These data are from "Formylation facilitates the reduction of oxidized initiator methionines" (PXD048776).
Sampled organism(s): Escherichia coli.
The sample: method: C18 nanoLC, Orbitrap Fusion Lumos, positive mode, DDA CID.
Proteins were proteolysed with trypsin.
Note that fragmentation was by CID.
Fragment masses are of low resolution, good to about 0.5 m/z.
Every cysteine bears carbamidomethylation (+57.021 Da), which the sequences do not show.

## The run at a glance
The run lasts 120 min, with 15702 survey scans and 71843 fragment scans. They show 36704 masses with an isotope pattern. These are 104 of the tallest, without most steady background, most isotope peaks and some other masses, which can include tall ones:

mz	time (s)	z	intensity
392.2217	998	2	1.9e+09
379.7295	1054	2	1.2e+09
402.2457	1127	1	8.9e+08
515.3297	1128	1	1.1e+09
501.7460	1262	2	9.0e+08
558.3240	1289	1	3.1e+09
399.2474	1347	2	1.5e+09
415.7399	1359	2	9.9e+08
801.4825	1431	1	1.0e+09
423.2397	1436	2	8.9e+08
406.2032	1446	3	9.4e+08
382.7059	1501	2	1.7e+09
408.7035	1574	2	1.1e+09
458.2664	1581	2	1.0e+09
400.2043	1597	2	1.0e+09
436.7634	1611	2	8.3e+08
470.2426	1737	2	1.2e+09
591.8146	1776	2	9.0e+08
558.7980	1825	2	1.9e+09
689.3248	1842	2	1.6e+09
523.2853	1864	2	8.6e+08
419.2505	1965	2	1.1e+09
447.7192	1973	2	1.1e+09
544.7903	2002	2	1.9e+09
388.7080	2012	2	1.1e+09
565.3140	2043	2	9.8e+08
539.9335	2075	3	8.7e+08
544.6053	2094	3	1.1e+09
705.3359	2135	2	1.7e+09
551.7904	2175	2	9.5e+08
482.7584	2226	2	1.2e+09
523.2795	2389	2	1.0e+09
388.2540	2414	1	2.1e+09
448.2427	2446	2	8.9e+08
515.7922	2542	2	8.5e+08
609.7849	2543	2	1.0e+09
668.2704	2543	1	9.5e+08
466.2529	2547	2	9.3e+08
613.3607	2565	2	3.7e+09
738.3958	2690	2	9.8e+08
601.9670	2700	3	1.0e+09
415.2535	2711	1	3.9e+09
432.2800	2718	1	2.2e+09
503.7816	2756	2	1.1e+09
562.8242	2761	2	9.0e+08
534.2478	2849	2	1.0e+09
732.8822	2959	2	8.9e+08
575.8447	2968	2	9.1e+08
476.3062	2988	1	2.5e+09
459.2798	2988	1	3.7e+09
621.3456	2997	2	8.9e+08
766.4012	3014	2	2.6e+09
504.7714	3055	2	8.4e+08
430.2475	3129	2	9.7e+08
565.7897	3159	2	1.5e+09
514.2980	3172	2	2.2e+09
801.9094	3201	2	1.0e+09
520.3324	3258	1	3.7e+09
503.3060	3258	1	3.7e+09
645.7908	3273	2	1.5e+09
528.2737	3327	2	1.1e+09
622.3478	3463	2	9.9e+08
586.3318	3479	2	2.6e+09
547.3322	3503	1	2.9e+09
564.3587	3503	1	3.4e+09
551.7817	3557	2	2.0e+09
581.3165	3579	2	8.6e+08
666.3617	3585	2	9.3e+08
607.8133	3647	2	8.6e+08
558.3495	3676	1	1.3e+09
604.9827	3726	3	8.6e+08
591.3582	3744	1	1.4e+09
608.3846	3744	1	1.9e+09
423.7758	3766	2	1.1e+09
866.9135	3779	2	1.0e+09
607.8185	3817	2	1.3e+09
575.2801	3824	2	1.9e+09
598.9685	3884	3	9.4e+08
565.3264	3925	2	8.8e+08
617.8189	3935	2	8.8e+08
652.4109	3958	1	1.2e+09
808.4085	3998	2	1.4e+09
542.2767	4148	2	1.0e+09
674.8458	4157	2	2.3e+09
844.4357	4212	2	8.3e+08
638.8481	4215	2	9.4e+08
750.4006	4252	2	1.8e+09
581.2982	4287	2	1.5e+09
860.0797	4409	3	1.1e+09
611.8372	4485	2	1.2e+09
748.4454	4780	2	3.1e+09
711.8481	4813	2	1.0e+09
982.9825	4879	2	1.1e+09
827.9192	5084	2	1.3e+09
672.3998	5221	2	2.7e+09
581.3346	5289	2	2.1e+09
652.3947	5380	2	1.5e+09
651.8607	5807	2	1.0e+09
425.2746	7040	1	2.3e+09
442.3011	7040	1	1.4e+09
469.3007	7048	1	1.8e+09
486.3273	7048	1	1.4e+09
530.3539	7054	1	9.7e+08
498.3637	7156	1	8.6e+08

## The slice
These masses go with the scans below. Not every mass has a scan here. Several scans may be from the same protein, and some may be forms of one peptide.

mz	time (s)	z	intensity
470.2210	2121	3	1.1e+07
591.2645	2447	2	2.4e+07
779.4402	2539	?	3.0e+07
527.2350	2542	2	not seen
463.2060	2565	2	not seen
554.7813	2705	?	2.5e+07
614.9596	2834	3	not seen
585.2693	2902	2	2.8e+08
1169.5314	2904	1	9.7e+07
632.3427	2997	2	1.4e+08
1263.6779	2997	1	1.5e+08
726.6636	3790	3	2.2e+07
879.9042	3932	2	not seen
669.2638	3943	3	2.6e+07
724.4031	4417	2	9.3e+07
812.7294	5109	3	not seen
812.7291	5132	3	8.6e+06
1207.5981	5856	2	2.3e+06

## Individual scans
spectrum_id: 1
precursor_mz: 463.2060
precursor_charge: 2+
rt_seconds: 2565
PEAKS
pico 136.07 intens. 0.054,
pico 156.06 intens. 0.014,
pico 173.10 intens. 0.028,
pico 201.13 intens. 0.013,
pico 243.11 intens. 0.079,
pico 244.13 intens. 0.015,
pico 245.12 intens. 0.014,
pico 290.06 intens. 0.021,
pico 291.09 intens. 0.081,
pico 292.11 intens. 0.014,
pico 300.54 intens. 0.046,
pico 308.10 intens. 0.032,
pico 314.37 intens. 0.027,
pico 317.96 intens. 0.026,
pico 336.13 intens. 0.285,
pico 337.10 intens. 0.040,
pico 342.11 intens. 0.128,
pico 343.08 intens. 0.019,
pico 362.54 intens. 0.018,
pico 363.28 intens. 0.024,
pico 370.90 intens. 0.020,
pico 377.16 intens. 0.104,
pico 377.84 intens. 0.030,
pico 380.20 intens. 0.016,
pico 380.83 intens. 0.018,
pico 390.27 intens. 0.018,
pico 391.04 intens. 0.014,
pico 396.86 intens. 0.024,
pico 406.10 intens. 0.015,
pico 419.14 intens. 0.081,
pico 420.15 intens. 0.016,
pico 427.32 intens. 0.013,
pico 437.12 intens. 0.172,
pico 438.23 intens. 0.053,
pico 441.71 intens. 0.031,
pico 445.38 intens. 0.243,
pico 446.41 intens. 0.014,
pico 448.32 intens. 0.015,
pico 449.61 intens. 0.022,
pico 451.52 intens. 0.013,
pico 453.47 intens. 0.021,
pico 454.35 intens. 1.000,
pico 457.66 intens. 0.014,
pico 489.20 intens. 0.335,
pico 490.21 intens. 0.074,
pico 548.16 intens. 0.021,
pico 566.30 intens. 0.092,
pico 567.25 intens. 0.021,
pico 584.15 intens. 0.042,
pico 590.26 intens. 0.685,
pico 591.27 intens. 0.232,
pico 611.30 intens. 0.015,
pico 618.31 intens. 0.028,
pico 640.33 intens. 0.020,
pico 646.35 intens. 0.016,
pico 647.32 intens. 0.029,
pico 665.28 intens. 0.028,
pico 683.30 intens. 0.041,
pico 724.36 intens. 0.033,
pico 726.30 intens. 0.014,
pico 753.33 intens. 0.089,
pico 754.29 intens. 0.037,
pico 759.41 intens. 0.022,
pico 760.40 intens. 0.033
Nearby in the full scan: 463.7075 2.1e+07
Interpretation: DGYTFVSH [99%]
From: Isocitrate lyase (aceA, P0A9G6)
Identified fragments: 136.07 (immonium Y) | 173.10 (b2) | 243.11 (y2) | 308.10 (a3) | 336.13 (b3) | 342.11 (y3) | 377.16 (y6^2) | 419.14 (b4-H2O) | 420.15 (b4-H2O+i) | 437.12 (b4) | 438.23 (b4+i) | 454.35 (precursor-H2O^2) | 489.20 (y4) | 490.21 (y4+i) | 566.30 (b5-H2O) | 567.25 (b5-H2O+i) | 584.15 (b5) | 590.26 (y5) | 591.27 (y5+i) | 665.28 (b6-H2O) | 683.30 (b6) | 753.33 (y6) | 754.29 (y6+i)

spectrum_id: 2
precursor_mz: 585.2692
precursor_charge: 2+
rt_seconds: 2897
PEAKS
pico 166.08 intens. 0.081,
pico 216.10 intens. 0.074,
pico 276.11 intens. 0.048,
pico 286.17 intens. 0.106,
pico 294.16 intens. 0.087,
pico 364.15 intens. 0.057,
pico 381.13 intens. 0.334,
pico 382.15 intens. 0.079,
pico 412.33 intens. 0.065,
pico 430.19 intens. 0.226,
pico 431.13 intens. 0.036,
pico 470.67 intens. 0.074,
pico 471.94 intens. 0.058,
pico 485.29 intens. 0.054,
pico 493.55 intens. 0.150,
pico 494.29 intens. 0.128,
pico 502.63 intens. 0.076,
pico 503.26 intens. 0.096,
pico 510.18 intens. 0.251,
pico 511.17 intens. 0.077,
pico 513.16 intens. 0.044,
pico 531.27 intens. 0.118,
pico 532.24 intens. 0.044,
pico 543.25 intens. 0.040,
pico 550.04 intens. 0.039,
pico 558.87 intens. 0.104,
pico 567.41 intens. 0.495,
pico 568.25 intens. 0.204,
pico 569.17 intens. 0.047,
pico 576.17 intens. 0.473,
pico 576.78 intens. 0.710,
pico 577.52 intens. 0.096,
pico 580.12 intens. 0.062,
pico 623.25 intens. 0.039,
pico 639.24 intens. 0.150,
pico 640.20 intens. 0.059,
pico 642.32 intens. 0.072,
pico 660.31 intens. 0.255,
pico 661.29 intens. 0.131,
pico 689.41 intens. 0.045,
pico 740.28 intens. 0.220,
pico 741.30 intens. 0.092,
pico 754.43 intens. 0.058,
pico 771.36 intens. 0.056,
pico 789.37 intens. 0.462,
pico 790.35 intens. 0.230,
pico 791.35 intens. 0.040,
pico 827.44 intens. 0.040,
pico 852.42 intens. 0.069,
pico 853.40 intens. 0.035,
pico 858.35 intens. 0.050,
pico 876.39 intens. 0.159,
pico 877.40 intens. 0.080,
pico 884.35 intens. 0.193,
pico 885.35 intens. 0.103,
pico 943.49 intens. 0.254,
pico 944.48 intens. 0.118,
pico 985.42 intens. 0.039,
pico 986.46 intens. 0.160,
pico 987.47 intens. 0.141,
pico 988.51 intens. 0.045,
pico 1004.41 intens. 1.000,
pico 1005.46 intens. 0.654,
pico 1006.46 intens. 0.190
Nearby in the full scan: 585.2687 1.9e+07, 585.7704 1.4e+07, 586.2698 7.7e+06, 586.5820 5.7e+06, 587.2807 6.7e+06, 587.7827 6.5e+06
Interpretation: ALTGSTEESQF [99%]
From: Isocitrate lyase (aceA, P0A9G6)
Identified fragments: 166.08 (y1) | 276.11 (y2-H2O) | 286.17 (b3) | 294.16 (y2) | 364.15 (y3-NH3) | 381.13 (y3) | 382.15 (y3+i) | 412.33 (b5-H2O) | 430.19 (b5) | 431.13 (b5+i) | 503.26 (a6) | 510.18 (y4) | 511.17 (y4+i) | 513.16 (b6-H2O) | 531.27 (b6) | 532.24 (b6+i) | 576.17 (precursor-H2O^2) | 639.24 (y5) | 640.20 (y5+i) | 642.32 (b7-H2O) | 660.31 (b7) | 661.29 (b7+i) | 740.28 (y6) | 741.30 (y6+i) | 771.36 (b8-H2O) | 789.37 (b8) | 790.35 (b8+i) | 827.44 (y7) | 858.35 (b9-H2O) | 876.39 (b9) | 877.40 (b9+i) | 884.35 (y8) | 885.35 (y8+i) | 985.42 (y9) | 986.46 (b10-H2O) | 1004.41 (b10) | 1005.46 (b10+i)

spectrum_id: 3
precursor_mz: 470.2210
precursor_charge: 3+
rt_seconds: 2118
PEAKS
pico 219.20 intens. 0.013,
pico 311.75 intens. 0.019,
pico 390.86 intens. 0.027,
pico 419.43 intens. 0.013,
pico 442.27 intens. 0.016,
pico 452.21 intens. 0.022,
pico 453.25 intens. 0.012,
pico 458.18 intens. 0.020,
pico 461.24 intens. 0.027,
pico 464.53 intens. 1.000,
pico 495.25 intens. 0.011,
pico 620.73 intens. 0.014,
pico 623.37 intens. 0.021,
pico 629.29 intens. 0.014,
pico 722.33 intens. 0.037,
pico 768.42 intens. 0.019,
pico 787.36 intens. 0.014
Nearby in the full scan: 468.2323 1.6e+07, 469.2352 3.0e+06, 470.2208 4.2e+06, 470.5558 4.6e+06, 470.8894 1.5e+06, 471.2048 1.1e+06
Interpretation: HQQEVGTGYFDK [40%]
From: Isocitrate lyase (aceA, P0A9G6), if the peptide is right
Identified fragments: 390.86 (b7^2) | 464.53 (precursor-H2O^3) | 787.36 (y7)

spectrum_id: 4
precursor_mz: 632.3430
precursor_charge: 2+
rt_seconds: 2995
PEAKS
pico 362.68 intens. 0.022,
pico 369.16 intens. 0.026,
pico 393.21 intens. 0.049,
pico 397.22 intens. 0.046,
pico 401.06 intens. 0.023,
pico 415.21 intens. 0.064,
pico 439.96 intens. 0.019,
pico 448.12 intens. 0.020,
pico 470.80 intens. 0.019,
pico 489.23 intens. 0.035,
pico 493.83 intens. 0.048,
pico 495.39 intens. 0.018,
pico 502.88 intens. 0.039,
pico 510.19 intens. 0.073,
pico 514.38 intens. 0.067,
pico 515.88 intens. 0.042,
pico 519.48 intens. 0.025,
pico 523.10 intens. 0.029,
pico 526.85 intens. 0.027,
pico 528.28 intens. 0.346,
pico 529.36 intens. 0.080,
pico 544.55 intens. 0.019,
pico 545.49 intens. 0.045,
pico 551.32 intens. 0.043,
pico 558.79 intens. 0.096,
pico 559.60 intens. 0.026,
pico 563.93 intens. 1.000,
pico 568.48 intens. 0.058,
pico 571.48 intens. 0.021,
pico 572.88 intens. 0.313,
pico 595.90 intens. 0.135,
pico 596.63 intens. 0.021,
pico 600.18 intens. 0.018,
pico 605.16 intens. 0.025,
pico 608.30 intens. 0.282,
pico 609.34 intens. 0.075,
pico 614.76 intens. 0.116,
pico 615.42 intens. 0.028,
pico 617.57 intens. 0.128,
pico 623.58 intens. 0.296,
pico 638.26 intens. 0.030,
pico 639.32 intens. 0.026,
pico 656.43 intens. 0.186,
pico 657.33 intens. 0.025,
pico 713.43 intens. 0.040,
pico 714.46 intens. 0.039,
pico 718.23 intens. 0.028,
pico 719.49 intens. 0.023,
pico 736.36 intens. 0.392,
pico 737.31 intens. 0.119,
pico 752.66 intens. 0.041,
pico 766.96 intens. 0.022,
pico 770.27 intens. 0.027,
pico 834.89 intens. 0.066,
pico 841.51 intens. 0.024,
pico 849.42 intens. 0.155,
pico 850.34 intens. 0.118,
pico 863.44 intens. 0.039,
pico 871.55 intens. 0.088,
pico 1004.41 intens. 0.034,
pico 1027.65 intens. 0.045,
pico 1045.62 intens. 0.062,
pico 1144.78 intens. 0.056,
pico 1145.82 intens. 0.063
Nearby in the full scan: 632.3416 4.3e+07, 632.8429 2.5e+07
Interpretation: VTTIIQGGTSSVT [99%]
From: Isocitrate lyase (aceA, P0A9G6)
Identified fragments: 393.21 (y4) | 397.22 (b4-H2O) | 415.21 (b4) | 528.28 (b5) | 529.36 (b5+i) | 551.32 (y6) | 608.30 (y7) | 609.34 (y7+i) | 623.58 (precursor-H2O^2) | 656.43 (b6) | 657.33 (b6+i) | 713.43 (b7) | 736.36 (y8) | 737.31 (y8+i) | 849.42 (y9) | 871.55 (b9) | 1027.65 (b11-H2O) | 1144.78 (b12)

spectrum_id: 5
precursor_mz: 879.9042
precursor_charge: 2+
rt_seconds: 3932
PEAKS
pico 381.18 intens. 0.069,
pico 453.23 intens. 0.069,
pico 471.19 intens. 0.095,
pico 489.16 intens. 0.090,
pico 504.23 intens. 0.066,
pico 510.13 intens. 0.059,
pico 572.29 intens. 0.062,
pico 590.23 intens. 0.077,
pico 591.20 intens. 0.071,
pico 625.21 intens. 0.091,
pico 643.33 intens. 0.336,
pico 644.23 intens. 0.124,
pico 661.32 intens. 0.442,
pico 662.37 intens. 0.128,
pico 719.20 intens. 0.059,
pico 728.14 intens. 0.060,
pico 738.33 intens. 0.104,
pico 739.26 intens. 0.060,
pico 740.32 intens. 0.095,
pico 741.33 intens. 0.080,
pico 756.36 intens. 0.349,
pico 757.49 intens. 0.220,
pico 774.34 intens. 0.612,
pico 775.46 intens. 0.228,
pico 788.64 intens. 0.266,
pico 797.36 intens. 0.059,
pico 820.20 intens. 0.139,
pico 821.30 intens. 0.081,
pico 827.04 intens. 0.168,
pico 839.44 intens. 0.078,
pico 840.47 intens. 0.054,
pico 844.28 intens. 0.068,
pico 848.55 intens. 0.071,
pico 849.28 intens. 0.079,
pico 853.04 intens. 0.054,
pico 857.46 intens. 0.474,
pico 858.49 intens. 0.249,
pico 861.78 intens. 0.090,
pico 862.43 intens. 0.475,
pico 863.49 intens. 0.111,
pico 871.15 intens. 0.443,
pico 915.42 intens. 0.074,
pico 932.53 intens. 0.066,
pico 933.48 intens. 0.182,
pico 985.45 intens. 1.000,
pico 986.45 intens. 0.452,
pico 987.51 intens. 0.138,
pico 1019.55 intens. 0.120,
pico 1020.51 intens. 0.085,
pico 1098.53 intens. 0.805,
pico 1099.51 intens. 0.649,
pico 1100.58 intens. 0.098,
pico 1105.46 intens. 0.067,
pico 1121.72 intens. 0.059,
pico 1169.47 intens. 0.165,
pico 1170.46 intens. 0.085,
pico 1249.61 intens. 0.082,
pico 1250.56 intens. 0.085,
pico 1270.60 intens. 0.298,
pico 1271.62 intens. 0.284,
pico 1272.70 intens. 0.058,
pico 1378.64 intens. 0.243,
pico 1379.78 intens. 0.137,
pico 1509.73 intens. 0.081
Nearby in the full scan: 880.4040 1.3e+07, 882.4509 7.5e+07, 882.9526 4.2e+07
Compared with scan 2, the neutral mass is about 589.27 Da heavier. Shared peaks include that scan's y3, y4, y6 and y9. Moved by the same mass: scan 2's b5 to 1019.55 (b12 here), b7 to 1249.61 (b14 here), b8 to 1378.64 (b15 here).
Interpretation: GGTSSVTALTGSTEESQF [90%]
From: Isocitrate lyase (aceA, P0A9G6)
Identified fragments: 381.18 (y3) | 471.19 (b6-H2O) | 489.16 (b6) | 510.13 (y4) | 572.29 (b7-H2O) | 590.23 (b7) | 643.33 (b8-H2O) | 644.23 (b8-H2O+i) | 661.32 (b8) | 662.37 (b8+i) | 740.32 (y6) | 756.36 (b9-H2O) | 757.49 (b9-H2O+i) | 774.34 (b9) | 775.46 (b9+i) | 857.46 (b10-H2O) | 858.49 (b10-H2O+i) | 871.15 (precursor-H2O^2) | 915.42 (b11-NH3) | 932.53 (b11) | 985.45 (y9) | 986.45 (y9+i) | 1019.55 (b12) | 1020.51 (b12+i) | 1098.53 (y10) | 1099.51 (y10+i) | 1169.47 (y11) | 1170.46 (y11+i) | 1249.61 (b14) | 1270.60 (y12) | 1271.62 (y12+i) | 1378.64 (b15) | 1379.78 (b15+i)

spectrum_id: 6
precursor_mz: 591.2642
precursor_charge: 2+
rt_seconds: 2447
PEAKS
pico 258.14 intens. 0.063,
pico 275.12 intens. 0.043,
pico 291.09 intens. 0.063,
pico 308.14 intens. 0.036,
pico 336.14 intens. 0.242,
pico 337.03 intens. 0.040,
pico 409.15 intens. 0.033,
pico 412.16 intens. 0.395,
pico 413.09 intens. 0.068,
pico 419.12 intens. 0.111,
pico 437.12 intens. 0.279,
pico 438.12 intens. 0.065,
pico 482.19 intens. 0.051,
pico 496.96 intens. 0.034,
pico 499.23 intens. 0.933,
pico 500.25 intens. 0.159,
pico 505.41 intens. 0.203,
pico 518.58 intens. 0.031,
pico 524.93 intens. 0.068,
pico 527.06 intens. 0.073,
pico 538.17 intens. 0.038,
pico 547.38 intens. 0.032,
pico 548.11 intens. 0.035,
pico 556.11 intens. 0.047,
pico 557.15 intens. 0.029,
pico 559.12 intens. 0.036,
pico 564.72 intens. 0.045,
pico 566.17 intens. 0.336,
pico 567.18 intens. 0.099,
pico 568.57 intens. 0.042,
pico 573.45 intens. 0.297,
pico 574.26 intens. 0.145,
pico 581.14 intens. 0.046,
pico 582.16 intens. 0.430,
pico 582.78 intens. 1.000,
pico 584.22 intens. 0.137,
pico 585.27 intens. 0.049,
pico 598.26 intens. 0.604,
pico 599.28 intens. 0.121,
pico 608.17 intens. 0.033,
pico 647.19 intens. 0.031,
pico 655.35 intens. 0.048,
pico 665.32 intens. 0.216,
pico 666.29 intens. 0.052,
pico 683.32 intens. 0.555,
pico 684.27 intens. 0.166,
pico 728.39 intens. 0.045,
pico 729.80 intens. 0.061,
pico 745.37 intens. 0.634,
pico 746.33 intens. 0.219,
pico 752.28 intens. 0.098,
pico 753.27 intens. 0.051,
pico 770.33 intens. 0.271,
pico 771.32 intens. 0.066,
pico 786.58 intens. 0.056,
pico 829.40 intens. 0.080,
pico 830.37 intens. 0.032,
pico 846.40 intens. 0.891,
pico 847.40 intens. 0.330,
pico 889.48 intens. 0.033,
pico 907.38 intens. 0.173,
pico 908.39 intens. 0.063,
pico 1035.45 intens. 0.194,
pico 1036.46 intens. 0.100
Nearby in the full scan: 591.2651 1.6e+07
Against scan 1, this peptide measures about 256.12 Da heavier. The peaks in common include scan 1's b3, b4, b5 and b6. Moved by the same mass, divided by the ion's charge: that scan's y2 to 499.23 (y4 here), y3 to 598.26 (y5 here), y4 to 745.37 (y6 here), y5 to 846.40 (y7 here), y6^2 to 505.41 (y8^2 here).
Interpretation: DGYTFVSHQQ [99%]
From: Isocitrate lyase (aceA, P0A9G6)
Identified fragments: 258.14 (y2-NH3) | 275.12 (y2) | 308.14 (a3) | 336.14 (b3) | 409.15 (a4) | 412.16 (y3) | 413.09 (y3+i) | 419.12 (b4-H2O) | 437.12 (b4) | 438.12 (b4+i) | 482.19 (y4-NH3) | 499.23 (y4) | 500.25 (y4+i) | 505.41 (y8^2) | 566.17 (b5-H2O) | 567.18 (b5-H2O+i) | 582.16 (precursor-H2O^2) | 584.22 (b5) | 585.27 (b5+i) | 598.26 (y5) | 599.28 (y5+i) | 655.35 (a6) | 665.32 (b6-H2O) | 666.29 (b6-H2O+i) | 683.32 (b6) | 684.27 (b6+i) | 728.39 (y6-NH3) | 745.37 (y6) | 746.33 (y6+i) | 752.28 (b7-H2O) | 753.27 (b7-H2O+i) | 770.33 (b7) | 771.32 (b7+i) | 829.40 (y7-NH3) | 830.37 (y7-NH3+i) | 846.40 (y7) | 847.40 (y7+i) | 907.38 (b8) | 908.39 (b8+i) | 1035.45 (b9) | 1036.46 (b9+i)

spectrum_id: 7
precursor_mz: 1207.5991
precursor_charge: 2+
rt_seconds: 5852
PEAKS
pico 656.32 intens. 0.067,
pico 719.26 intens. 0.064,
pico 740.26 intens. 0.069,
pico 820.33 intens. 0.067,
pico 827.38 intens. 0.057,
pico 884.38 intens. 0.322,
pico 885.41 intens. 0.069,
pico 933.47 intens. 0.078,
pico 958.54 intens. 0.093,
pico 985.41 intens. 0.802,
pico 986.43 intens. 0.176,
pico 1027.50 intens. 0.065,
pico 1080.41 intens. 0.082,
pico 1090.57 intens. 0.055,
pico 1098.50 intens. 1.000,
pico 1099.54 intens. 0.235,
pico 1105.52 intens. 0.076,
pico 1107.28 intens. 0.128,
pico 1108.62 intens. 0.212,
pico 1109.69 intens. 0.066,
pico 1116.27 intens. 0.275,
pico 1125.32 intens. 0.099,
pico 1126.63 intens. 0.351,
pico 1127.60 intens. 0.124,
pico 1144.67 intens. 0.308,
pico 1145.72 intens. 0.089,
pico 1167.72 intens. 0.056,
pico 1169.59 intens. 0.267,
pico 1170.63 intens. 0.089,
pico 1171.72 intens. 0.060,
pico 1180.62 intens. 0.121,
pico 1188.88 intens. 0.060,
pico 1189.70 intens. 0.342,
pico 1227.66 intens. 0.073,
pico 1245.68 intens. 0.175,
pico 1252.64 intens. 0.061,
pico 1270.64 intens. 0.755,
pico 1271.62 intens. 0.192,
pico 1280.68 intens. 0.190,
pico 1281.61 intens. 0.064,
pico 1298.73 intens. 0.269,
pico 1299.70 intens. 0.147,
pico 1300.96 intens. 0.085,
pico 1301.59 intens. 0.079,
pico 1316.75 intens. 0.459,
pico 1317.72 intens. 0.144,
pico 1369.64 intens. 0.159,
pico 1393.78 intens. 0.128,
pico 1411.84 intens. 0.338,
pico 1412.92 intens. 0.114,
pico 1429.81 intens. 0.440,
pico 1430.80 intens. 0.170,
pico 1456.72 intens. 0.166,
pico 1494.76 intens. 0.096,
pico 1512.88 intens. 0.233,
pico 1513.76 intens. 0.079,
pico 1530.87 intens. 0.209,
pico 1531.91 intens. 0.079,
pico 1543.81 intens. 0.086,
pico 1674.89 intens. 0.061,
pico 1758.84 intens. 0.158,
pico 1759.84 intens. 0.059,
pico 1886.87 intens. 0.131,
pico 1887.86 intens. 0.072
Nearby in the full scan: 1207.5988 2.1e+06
Relative to scan 5, the neutral mass is about 655.39 Da heavier. The peaks in common include scan 5's y6, y9, y10, y11 and y12. Moved by the same mass: that scan's b6 to 1144.67 (b12 here), b7 to 1245.68 (b13 here), b8 to 1316.75 (b14 here), b9 to 1429.81 (b15 here), b12 to 1674.89 (b18 here).
Interpretation: VTTIIQGGTSSVTALTGSTEESQF [99%]
From: Isocitrate lyase (aceA, P0A9G6)
Identified fragments: 656.32 (b6) | 740.26 (y6) | 827.38 (y7) | 884.38 (y8) | 885.41 (y8+i) | 958.54 (b10) | 985.41 (y9) | 986.43 (y9+i) | 1027.50 (b11-H2O) | 1098.50 (y10) | 1099.54 (y10+i) | 1126.63 (b12-H2O) | 1144.67 (b12) | 1145.72 (b12+i) | 1169.59 (y11) | 1170.63 (y11+i) | 1227.66 (b13-H2O) | 1245.68 (b13) | 1252.64 (y12-H2O) | 1270.64 (y12) | 1271.62 (y12+i) | 1298.73 (b14-H2O) | 1316.75 (b14) | 1317.72 (b14+i) | 1369.64 (y13) | 1411.84 (b15-H2O) | 1412.92 (b15-H2O+i) | 1429.81 (b15) | 1430.80 (b15+i) | 1456.72 (y14) | 1512.88 (b16-H2O) | 1530.87 (b16) | 1531.91 (b16+i) | 1543.81 (y15) | 1674.89 (b18) | 1758.84 (y18) | 1759.84 (y18+i) | 1886.87 (y19) | 1887.86 (y19+i)

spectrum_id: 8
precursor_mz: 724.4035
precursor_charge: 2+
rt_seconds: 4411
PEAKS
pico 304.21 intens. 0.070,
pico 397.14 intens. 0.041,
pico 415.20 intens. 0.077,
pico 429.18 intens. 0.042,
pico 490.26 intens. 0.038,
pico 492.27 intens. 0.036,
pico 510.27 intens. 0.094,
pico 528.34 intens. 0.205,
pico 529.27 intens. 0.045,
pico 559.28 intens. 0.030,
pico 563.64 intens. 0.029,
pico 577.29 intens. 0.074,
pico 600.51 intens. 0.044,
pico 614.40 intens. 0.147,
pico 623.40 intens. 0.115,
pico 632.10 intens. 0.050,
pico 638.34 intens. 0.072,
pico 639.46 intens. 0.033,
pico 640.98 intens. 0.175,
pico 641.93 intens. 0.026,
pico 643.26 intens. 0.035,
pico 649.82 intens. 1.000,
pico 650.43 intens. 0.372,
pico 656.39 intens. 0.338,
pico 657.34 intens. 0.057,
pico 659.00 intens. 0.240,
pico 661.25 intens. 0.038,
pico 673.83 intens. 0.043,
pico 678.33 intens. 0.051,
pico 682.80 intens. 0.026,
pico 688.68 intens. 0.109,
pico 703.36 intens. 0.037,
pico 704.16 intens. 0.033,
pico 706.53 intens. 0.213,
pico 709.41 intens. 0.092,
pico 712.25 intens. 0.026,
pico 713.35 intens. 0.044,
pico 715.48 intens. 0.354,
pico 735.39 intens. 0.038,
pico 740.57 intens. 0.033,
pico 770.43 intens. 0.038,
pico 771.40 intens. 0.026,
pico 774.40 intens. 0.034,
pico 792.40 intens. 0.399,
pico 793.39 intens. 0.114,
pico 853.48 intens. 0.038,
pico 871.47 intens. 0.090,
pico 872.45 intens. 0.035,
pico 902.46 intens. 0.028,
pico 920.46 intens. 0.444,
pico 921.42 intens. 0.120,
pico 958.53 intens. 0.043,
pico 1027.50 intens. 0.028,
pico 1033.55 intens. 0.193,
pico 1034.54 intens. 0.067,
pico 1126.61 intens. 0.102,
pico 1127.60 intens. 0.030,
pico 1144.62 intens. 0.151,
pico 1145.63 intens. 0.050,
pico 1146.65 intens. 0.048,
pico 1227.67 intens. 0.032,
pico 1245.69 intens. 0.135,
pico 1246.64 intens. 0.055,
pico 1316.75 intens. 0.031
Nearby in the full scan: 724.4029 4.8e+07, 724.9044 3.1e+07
Relative to scan 4, this peptide measures about 184.12 Da heavier. The peaks in common include scan 4's b4, b5, b6, b7, b9 and b12. Moved by the same mass: scan 4's y4 to 577.29 (y6 here), y6 to 735.39 (y8 here), y7 to 792.40 (y9 here), y8 to 920.46 (y10 here), y9 to 1033.55 (y11 here).
Interpretation: VTTIIQGGTSSVTAL [99%]
From: Isocitrate lyase (aceA, P0A9G6)
Identified fragments: 304.21 (y3) | 415.20 (b4) | 490.26 (y5) | 510.27 (b5-H2O) | 528.34 (b5) | 529.27 (b5+i) | 559.28 (y6-H2O) | 577.29 (y6) | 638.34 (b6-H2O) | 656.39 (b6) | 657.34 (b6+i) | 678.33 (y7) | 713.35 (b7) | 715.48 (precursor-H2O^2) | 735.39 (y8) | 770.43 (b8) | 774.40 (y9-H2O) | 792.40 (y9) | 793.39 (y9+i) | 853.48 (b9-H2O) | 871.47 (b9) | 872.45 (b9+i) | 902.46 (y10-H2O) | 920.46 (y10) | 921.42 (y10+i) | 958.53 (b10) | 1027.50 (b11-H2O) | 1033.55 (y11) | 1034.54 (y11+i) | 1126.61 (b12-H2O) | 1144.62 (b12) | 1145.63 (b12+i) | 1227.67 (b13-H2O) | 1245.69 (b13) | 1246.64 (b13+i) | 1316.75 (b14)

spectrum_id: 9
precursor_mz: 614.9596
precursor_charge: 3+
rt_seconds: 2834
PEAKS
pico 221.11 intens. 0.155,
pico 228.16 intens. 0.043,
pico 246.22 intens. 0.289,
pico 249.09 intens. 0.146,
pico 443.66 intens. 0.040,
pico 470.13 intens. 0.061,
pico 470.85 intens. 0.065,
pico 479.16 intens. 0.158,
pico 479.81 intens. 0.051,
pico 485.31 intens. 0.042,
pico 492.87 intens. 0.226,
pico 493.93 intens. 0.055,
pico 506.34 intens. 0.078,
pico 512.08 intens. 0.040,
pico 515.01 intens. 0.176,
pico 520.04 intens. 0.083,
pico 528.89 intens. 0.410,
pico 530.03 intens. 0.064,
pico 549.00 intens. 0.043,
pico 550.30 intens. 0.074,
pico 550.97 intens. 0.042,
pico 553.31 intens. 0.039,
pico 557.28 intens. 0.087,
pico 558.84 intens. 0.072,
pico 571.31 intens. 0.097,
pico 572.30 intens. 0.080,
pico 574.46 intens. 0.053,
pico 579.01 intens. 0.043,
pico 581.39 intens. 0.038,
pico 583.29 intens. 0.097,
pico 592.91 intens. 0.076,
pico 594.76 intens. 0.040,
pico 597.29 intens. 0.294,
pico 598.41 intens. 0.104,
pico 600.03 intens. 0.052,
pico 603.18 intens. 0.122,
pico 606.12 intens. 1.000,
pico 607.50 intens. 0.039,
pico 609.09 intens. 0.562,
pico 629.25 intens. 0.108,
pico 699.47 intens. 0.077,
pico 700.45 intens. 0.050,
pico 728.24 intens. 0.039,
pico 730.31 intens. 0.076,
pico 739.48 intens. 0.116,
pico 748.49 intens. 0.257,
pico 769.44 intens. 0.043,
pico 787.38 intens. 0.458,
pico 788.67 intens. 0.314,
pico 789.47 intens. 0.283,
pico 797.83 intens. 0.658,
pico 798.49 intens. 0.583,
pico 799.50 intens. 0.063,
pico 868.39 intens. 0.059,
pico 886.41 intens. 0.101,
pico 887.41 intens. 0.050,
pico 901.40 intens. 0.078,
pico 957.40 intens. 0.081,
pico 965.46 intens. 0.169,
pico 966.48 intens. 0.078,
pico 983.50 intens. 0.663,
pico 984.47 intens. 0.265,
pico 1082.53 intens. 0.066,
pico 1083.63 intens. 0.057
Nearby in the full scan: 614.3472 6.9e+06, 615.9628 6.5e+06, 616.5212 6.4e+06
Interpretation: TFVSHQQEVGTGYFDK [99%]
From: Isocitrate lyase (aceA, P0A9G6)
Identified fragments: 221.11 (a2) | 249.09 (b2) | 443.66 (y8^2) | 479.16 (b8^2) | 528.89 (b9^2) | 557.28 (b10^2) | 609.09 (precursor-H2O^3) | 629.25 (y5) | 730.31 (y6) | 739.48 (y13-H2O^2) | 748.49 (y13^2) | 787.38 (y7) | 797.83 (y14^2) | 886.41 (y8) | 887.41 (y8+i) | 957.40 (b8)

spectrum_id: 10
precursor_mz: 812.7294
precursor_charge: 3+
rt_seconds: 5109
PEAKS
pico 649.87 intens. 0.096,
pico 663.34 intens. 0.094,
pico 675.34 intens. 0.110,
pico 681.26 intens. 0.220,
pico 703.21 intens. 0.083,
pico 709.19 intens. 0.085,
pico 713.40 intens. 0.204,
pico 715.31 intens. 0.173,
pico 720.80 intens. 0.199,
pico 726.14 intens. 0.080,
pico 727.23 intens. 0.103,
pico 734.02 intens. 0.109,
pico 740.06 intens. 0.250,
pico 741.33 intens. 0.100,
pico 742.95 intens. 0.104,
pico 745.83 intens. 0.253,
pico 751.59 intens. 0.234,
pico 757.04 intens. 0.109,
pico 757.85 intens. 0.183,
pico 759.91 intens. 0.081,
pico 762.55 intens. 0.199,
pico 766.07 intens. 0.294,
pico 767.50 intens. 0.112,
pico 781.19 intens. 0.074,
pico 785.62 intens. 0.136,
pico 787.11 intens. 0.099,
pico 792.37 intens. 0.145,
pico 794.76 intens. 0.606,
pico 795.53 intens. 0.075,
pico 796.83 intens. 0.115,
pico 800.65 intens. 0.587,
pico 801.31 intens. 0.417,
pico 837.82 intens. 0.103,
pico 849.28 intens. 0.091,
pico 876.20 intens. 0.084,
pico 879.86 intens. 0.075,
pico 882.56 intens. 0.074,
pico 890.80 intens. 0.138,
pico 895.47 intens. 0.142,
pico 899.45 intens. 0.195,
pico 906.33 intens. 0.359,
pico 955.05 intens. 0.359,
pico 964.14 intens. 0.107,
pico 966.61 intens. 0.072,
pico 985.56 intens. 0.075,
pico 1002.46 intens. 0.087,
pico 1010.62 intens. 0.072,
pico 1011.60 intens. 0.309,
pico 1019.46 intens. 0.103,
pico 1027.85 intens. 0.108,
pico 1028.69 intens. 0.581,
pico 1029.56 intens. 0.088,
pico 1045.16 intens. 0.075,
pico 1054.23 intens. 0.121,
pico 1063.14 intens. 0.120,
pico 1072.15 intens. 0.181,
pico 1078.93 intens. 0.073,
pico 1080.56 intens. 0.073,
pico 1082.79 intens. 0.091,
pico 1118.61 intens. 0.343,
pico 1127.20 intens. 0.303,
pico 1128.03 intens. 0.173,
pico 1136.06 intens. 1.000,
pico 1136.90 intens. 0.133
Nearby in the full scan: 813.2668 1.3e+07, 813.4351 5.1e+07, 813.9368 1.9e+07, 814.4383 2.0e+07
Interpretation: VTTIIQGGTSSVTALTGSTEESQF and a sodium ion in place of a proton (+21.982 Da), position not fixed by the fragments [40%]
From: Isocitrate lyase (aceA, P0A9G6), if the peptide is right
Identified fragments: 713.40 (b7) | 766.07 (b16^2) | 794.76 (b17^2) | 849.28 (y7) | 906.33 (y8) | 964.14 (b20^2) | 1028.69 (b21^2) | 1072.15 (b22^2) | 1127.20 (b23-H2O^2) | 1136.06 (b23^2)

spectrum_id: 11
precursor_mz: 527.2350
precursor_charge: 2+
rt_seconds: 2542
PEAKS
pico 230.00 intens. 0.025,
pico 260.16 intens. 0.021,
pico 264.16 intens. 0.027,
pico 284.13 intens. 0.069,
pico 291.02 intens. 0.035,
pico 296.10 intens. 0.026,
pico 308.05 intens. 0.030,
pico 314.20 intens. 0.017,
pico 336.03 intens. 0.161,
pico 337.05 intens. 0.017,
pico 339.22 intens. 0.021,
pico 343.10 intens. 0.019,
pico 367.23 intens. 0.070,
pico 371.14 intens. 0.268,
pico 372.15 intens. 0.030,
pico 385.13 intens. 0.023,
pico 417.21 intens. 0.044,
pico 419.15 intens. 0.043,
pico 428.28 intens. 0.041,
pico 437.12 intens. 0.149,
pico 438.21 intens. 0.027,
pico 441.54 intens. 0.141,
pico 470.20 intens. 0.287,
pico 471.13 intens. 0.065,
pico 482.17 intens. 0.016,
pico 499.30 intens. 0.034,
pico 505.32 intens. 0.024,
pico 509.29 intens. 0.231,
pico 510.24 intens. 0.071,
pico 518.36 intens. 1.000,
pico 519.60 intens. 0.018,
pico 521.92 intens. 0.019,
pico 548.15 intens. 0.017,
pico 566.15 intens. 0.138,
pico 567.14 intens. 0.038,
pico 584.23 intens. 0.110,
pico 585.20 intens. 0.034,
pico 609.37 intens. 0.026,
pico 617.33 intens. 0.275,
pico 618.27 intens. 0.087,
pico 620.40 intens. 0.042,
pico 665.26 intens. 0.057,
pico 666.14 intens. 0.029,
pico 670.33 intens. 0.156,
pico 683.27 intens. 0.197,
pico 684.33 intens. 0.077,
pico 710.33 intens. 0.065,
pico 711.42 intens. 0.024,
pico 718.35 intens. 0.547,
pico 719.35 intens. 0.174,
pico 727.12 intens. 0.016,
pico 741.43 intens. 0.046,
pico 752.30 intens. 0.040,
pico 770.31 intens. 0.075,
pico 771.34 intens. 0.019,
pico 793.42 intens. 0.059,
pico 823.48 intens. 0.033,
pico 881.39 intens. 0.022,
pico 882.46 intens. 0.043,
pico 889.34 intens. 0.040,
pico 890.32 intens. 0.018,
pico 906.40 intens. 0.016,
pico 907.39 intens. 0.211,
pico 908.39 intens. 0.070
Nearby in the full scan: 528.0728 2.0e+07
Relative to scan 1, this peptide measures about 128.06 Da heavier. Shared peaks include that scan's b3, b4, b5 and b6. Moved by the same mass: scan 1's y2 to 371.14 (y3 here), y3 to 470.20 (y4 here), y4 to 617.33 (y5 here), y5 to 718.35 (y6 here), y6 to 881.39 (y7 here).
Interpretation: DGYTFVSHQ [99%]
From: Isocitrate lyase (aceA, P0A9G6)
Identified fragments: 284.13 (y2) | 308.05 (a3) | 336.03 (b3) | 371.14 (y3) | 372.15 (y3+i) | 419.15 (b4-H2O) | 437.12 (b4) | 438.21 (b4+i) | 470.20 (y4) | 471.13 (y4+i) | 518.36 (precursor-H2O^2) | 566.15 (b5-H2O) | 567.14 (b5-H2O+i) | 584.23 (b5) | 585.20 (b5+i) | 617.33 (y5) | 618.27 (y5+i) | 665.26 (b6-H2O) | 666.14 (b6-H2O+i) | 683.27 (b6) | 684.33 (b6+i) | 718.35 (y6) | 719.35 (y6+i) | 752.30 (b7-H2O) | 770.31 (b7) | 771.34 (b7+i) | 881.39 (y7) | 889.34 (b8-H2O) | 890.32 (b8-H2O+i) | 907.39 (b8) | 908.39 (b8+i)

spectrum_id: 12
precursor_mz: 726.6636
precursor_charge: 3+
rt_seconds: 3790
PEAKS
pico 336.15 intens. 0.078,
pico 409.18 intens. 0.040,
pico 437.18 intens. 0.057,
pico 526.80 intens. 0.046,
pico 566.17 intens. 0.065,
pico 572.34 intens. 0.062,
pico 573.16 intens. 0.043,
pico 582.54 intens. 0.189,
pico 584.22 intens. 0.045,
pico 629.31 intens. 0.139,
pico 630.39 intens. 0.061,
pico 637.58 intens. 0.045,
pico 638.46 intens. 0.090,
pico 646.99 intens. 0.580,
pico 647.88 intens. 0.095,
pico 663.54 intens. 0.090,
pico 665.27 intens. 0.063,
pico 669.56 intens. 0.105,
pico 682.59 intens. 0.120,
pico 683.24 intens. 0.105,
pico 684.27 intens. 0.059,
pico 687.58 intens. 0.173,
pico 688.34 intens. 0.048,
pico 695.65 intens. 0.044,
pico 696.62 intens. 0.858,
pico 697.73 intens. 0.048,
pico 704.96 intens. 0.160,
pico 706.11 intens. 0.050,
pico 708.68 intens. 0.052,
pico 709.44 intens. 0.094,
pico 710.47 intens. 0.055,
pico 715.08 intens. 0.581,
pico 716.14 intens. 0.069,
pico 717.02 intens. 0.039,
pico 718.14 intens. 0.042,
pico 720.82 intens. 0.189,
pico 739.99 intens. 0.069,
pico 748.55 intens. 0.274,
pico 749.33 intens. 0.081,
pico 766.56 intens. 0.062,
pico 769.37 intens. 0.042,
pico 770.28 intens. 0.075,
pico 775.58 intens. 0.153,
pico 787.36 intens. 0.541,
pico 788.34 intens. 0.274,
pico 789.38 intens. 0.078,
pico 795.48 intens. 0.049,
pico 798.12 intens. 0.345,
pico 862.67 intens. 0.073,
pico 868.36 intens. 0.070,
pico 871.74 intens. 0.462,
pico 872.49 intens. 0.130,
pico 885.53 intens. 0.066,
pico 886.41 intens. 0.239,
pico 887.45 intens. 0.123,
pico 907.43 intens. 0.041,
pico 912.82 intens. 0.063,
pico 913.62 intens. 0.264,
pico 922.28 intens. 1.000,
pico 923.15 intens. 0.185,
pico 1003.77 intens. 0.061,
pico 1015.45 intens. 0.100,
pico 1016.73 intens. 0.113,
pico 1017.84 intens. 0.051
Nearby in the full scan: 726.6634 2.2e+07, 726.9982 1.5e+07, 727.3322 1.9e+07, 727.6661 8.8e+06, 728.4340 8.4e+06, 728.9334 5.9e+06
Relative to scan 9, the neutral mass is about 335.11 Da heavier. Recurring here: that scan's y5, y7, y8, y13^2 and y14^2. Moved by the same mass, divided by the ion's charge: that scan's b2 to 584.22 (b5 here), b8^2 to 646.99 (b11^2 here), b9^2 to 696.62 (b12^2 here).
Interpretation: DGYTFVSHQQEVGTGYFDK [99%]
From: Isocitrate lyase (aceA, P0A9G6)
Identified fragments: 336.15 (b3) | 409.18 (y3) | 437.18 (b4) | 566.17 (b5-H2O) | 582.54 (b10^2) | 584.22 (b5) | 629.31 (y5) | 630.39 (y5+i) | 646.99 (b11^2) | 665.27 (b6-H2O) | 669.56 (y17^3) | 683.24 (b6) | 684.27 (b6+i) | 696.62 (b12^2) | 704.96 (y12^2) | 720.82 (precursor-H2O^3) | 748.55 (y13^2) | 769.37 (y7-H2O) | 775.58 (b14^2) | 787.36 (y7) | 788.34 (y7+i) | 798.12 (y14^2) | 868.36 (y8-H2O) | 871.74 (y15^2) | 885.53 (b16^2) | 886.41 (y8) | 887.45 (y8+i) | 907.43 (b8) | 922.28 (y16^2) | 1015.45 (y9) | 1016.73 (b18^2)

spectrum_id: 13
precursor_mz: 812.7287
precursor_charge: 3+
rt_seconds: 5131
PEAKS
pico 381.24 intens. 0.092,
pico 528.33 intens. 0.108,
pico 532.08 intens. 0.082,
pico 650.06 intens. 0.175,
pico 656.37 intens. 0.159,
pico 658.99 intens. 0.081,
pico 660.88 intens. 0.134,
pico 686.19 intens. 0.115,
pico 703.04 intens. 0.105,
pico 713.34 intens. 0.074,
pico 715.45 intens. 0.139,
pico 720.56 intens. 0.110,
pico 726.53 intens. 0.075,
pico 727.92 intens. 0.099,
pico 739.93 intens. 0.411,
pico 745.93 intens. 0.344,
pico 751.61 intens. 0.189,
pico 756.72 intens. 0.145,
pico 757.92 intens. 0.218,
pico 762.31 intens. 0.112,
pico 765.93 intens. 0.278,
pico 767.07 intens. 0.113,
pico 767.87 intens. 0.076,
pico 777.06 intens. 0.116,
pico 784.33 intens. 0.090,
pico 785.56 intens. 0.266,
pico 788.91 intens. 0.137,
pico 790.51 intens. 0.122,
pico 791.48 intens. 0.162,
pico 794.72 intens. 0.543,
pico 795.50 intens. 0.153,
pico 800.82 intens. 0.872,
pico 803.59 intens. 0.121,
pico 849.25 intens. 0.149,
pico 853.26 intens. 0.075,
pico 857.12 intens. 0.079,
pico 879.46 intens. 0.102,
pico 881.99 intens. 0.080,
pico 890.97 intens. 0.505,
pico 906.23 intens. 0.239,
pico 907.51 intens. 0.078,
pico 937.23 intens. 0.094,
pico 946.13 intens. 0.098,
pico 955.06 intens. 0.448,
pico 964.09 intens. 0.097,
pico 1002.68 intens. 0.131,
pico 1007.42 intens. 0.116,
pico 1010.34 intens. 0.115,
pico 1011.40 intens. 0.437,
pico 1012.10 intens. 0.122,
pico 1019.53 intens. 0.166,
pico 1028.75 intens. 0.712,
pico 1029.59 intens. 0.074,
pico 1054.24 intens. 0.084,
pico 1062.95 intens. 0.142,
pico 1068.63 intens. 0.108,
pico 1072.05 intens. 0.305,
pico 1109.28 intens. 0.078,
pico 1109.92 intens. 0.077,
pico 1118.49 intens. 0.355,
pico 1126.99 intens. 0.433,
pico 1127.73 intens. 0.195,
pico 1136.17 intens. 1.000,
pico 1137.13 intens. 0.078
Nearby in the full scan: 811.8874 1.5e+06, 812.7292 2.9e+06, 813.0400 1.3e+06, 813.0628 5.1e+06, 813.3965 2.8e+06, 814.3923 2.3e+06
Interpretation: VTTIIQGGTSSVTALTGSTEESQF and a sodium ion in place of a proton (+21.982 Da), position not fixed by the fragments [40%]
From: Isocitrate lyase (aceA, P0A9G6), if the peptide is right
Identified fragments: 381.24 (y3) | 528.33 (b5) | 656.37 (b6) | 658.99 (b14^2) | 713.34 (b7) | 715.45 (b15^2) | 762.31 (y6) | 765.93 (b16^2) | 785.56 (b17-H2O^2) | 794.72 (b17^2) | 849.25 (y7) | 879.46 (b19-H2O^2) | 881.99 (y18-H2O^2) | 906.23 (y8) | 955.06 (b20-H2O^2) | 964.09 (b20^2) | 1007.42 (y9) | 1019.53 (b21-H2O^2) | 1028.75 (b21^2) | 1072.05 (b22^2) | 1126.99 (b23-H2O^2) | 1136.17 (b23^2)

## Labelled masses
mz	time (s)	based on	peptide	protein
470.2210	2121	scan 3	HQQEVGTGYFDK (only a guess)	aceA, if the peptide is right
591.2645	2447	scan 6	DGYTFVSHQQ	aceA
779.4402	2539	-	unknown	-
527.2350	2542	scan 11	DGYTFVSHQ	aceA
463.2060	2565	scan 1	DGYTFVSH	aceA
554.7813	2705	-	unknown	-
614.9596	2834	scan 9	TFVSHQQEVGTGYFDK	aceA
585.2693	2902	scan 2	ALTGSTEESQF	aceA
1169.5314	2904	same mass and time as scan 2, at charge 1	ALTGSTEESQF	aceA
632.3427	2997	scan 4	VTTIIQGGTSSVT	aceA
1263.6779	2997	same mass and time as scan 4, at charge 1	VTTIIQGGTSSVT	aceA
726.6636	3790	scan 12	DGYTFVSHQQEVGTGYFDK	aceA
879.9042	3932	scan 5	GGTSSVTALTGSTEESQF	aceA
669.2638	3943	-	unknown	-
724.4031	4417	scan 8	VTTIIQGGTSSVTAL	aceA
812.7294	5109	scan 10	VTTIIQGGTSSVTALTGSTEESQF plus a sodium ion in place of a proton (+21.982 Da), site not determined (only a guess)	aceA, if the peptide is right
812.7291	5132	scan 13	VTTIIQGGTSSVTALTGSTEESQF plus a sodium ion in place of a proton (+21.982 Da), site not determined (only a guess)	aceA, if the peptide is right
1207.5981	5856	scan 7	VTTIIQGGTSSVTALTGSTEESQF	aceA

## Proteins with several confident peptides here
- Scans 1, 2, 4, 5, 6, 7, 8, 9, 11 and 12: 10 peptides of Isocitrate lyase (aceA, P0A9G6). These scans cover residues 392-434 of its 434 residues. Scans 3, 10 and 13 may belong here too.